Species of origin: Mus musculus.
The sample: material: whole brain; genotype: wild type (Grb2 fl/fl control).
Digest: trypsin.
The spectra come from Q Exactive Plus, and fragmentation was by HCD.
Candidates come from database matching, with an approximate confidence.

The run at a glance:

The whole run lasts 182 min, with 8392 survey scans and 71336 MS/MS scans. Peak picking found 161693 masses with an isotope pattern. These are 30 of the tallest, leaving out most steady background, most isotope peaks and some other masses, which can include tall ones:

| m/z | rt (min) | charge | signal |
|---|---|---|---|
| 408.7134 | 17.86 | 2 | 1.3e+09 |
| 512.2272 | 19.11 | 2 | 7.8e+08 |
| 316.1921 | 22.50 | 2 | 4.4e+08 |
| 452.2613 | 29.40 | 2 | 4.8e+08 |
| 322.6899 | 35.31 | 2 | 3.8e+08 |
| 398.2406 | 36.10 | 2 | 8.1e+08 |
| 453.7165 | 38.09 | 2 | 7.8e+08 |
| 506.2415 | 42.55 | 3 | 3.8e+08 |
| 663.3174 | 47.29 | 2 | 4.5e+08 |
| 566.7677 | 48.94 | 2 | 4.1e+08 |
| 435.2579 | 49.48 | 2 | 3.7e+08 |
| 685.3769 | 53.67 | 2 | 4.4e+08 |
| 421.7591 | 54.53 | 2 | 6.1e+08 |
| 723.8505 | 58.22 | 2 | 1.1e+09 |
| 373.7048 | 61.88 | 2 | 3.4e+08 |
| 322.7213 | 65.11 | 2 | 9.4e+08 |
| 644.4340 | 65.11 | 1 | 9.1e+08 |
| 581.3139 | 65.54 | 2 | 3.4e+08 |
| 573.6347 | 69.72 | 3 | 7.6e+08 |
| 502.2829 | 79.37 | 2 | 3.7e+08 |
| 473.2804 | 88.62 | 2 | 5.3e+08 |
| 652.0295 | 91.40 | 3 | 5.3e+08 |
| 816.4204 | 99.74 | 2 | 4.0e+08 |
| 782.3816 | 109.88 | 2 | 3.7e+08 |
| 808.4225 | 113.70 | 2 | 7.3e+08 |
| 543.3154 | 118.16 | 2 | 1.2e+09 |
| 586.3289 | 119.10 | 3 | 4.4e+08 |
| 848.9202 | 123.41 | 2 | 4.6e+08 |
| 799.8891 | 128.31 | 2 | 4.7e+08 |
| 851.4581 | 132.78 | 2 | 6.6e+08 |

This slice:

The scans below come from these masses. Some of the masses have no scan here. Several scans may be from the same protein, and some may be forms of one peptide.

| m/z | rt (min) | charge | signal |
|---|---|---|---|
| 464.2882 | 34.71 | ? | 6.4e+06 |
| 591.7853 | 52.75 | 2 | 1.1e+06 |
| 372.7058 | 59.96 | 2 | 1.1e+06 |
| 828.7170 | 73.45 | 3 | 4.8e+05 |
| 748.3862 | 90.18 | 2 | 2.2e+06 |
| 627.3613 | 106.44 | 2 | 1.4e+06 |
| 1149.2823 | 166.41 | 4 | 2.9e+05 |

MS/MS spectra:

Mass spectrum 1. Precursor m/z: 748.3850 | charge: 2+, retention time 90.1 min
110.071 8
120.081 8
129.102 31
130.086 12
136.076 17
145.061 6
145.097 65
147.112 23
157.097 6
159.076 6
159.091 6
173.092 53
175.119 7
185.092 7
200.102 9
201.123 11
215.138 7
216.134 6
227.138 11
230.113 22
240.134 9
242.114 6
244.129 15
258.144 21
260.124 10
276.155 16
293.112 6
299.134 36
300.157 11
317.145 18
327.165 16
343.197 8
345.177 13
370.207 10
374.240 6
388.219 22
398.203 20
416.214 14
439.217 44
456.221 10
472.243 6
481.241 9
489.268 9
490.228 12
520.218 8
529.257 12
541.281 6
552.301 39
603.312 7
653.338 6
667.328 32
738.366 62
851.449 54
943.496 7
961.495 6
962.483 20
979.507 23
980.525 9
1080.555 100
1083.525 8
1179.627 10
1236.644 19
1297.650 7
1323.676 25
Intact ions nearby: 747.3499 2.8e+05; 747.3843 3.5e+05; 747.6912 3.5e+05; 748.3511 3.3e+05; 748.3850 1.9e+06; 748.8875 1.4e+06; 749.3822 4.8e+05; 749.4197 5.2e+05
What it could be:
#1 TASGVTQLADIYEK (0.99)
Protein: Voltage-dependent calcium channel subunit alpha-2/delta-1 (Cacna2d1, O08532)
Peaks accounted for:
y9	1080.555
a2	145.097
y6	738.366
y7	851.449
b2	173.092
y3	439.217
y4	552.301
b4-H2O	299.134
y5	667.328
y1-H2O	129.102
y12	1323.676
y1	147.112
y8	979.507
a5	388.219
TQ internal	230.113
y2-H2O	258.144
b5-H2O	398.203
y8-NH3	962.483
y11	1236.644
b4	317.145
immonium Y	136.076
y2	276.155
SGV internal	244.129
b5	416.214
SGVT internal	345.177
y1-NH3	130.086
VT internal	201.123
LAD internal	300.157
y10	1179.627
b3	260.124
TQL internal	343.197
y12-H2O^2+	653.338
SG internal	145.061
GV internal	157.097
YE internal	293.112
b3-H2O	242.114
y8-H2O	961.495
AS internal	159.076

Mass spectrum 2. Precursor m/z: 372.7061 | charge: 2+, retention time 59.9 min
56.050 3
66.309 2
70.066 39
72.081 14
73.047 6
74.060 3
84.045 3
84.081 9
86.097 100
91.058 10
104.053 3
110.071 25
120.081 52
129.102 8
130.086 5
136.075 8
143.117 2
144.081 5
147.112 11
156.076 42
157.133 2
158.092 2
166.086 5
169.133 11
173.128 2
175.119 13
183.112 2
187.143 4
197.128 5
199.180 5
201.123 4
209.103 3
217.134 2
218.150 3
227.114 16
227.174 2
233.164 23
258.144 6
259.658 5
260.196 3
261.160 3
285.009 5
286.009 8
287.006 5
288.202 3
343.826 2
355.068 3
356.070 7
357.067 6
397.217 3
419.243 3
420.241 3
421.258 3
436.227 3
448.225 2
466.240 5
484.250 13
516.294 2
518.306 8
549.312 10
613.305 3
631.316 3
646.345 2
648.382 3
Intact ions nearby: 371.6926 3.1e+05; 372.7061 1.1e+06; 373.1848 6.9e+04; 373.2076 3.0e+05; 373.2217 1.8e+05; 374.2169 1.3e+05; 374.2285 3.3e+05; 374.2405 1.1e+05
What it could be:
#1 LFSGLAH (0.98)
Protein: Lambda-crystallin homolog (Cryl1, Q99KP3)
Peaks accounted for:
immonium L/I	86.097
immonium F	120.081
y1	156.076
immonium H	110.071
a2	233.164
y2	227.114
y5	484.250
SGL internal	258.144
y5-H2O	466.240
y6-H2O	613.305
y2-H2O	209.103
b2	261.160
y4	397.217
y6	631.316

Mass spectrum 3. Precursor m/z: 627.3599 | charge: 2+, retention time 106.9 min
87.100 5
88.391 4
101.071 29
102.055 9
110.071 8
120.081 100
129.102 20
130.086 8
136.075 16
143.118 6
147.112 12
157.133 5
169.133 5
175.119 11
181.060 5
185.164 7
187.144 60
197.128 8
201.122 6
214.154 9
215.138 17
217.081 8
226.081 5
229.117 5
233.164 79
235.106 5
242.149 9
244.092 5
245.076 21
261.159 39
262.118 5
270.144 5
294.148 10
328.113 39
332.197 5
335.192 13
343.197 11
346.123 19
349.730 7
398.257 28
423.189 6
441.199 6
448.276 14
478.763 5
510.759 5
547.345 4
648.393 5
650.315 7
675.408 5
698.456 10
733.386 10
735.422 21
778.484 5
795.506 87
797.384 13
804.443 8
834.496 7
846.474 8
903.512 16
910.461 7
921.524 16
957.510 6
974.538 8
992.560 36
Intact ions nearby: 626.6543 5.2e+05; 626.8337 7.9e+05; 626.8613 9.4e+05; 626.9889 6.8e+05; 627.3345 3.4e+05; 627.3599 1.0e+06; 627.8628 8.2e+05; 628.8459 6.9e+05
What it could be:
#1 DETIPPVTILR (0.90)
Protein: Acyl-coenzyme A thioesterase 1 (Acot1, O55137)
Peaks accounted for:
y7	795.506
b3-H2O	328.113
y7^2+	398.257
b2	245.076
b3	346.123
y1	175.119
y6	698.456
immonium E	102.055
a2	217.081
y6^2+	349.730
b4-H2O	441.199
y7-NH3	778.484
Probable co-eluting peptide: FLASVSTVLTSK/2 at m/z 626.86, with y1 147.112, b2 261.159, b3 332.197, y3 335.192, y4 448.276, y5 547.345, y6 648.393, y7 735.422, y8 834.496, y9 921.524, y10 992.560

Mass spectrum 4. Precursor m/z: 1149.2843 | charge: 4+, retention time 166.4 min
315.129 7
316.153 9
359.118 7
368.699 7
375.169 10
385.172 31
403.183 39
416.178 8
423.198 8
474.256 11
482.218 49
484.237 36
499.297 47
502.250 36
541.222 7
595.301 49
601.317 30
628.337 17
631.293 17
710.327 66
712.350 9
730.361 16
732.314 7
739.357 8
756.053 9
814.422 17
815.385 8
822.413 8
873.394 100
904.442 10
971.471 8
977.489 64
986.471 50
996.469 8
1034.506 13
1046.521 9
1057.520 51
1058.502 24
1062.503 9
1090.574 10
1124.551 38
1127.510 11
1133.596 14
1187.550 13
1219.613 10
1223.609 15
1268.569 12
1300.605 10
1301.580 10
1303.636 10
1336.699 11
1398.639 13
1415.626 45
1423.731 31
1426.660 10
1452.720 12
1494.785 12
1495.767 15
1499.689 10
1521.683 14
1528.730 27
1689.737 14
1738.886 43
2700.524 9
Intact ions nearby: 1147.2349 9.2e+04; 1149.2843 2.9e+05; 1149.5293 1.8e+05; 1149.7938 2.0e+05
What it could be: unknown

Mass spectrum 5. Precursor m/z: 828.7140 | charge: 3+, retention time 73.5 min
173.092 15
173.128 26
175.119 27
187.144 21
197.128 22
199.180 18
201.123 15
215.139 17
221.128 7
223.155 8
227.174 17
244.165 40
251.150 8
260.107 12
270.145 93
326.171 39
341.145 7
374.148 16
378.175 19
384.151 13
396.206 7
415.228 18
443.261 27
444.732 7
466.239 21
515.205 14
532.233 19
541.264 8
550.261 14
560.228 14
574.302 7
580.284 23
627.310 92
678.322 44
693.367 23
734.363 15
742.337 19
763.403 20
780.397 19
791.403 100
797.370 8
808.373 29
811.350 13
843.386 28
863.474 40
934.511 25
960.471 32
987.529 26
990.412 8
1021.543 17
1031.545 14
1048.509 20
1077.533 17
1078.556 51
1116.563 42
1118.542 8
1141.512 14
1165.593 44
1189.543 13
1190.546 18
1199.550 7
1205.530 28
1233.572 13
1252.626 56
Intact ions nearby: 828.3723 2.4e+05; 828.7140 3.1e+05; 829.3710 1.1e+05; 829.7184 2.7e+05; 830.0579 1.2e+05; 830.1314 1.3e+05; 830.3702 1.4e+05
What it could be:
#1 HISPDQLPVEYGGTM[Oxidation]TDPDGNPK (0.99)
Protein: SEC14-like protein 2 (Sec14l2, Q99J08)
Peaks accounted for:
b7	791.403
y6	627.310
b6	678.322
b10	1116.563
y2	244.165
PVE internal	326.171
y8	843.386
b9	987.529
y7	742.337
y4	415.228
b5	550.261
y12-CH4SO	1141.512
PDGN internal	384.151
a2	223.155
b2	251.150
y9	990.412
b7^2+	396.206
b8^2+	444.732
PDQ internal	341.145

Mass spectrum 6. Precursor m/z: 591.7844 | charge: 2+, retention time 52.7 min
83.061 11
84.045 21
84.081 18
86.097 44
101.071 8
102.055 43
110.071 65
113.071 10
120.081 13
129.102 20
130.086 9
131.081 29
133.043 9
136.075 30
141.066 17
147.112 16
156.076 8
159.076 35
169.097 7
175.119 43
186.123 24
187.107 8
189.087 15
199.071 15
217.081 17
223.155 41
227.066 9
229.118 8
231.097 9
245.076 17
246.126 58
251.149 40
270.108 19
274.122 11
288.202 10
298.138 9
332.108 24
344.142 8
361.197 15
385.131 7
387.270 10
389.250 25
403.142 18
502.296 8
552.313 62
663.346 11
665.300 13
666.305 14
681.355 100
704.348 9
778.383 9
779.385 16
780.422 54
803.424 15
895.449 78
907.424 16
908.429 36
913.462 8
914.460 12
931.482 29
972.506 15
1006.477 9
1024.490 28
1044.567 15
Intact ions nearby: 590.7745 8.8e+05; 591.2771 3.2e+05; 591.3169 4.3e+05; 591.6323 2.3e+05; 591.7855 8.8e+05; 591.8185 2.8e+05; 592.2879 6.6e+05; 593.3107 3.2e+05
What it could be:
#1 ASEDVEYTLR (0.99)
Protein: Proton myo-inositol cotransporter (Slc2a13, Q3UHK1)
Peaks accounted for:
y5	681.355
y7	895.449
y4	552.313
y6	780.422
immonium L/I	86.097
immonium E	102.055
y1	175.119
b2	159.076
immonium Y	136.075
a2	131.081
y8	1024.490
y3	389.250
SED internal	332.108
immonium E-H2O	84.045
b3-H2O	270.108
b4	403.142
b2-H2O	141.066
SE internal	217.081
ED internal	245.076
SE-H2O internal	199.071
SE-CO internal	189.087
y5-H2O	663.346
y2	288.202
ED-H2O internal	227.066
y8-H2O	1006.477
EDV internal	344.142
VE internal	229.118
b4-H2O	385.131

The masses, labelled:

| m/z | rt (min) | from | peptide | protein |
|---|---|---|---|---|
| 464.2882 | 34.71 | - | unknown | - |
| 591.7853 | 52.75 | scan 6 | ASEDVEYTLR | Slc2a13 |
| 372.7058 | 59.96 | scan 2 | LFSGLAH | Cryl1 |
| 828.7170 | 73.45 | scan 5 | HISPDQLPVEYGGTM[Oxidation]TDPDGNPK | Sec14l2 |
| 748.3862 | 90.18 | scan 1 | TASGVTQLADIYEK | Cacna2d1 |
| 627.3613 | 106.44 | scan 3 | DETIPPVTILR | Acot1 |
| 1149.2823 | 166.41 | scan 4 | unknown | - |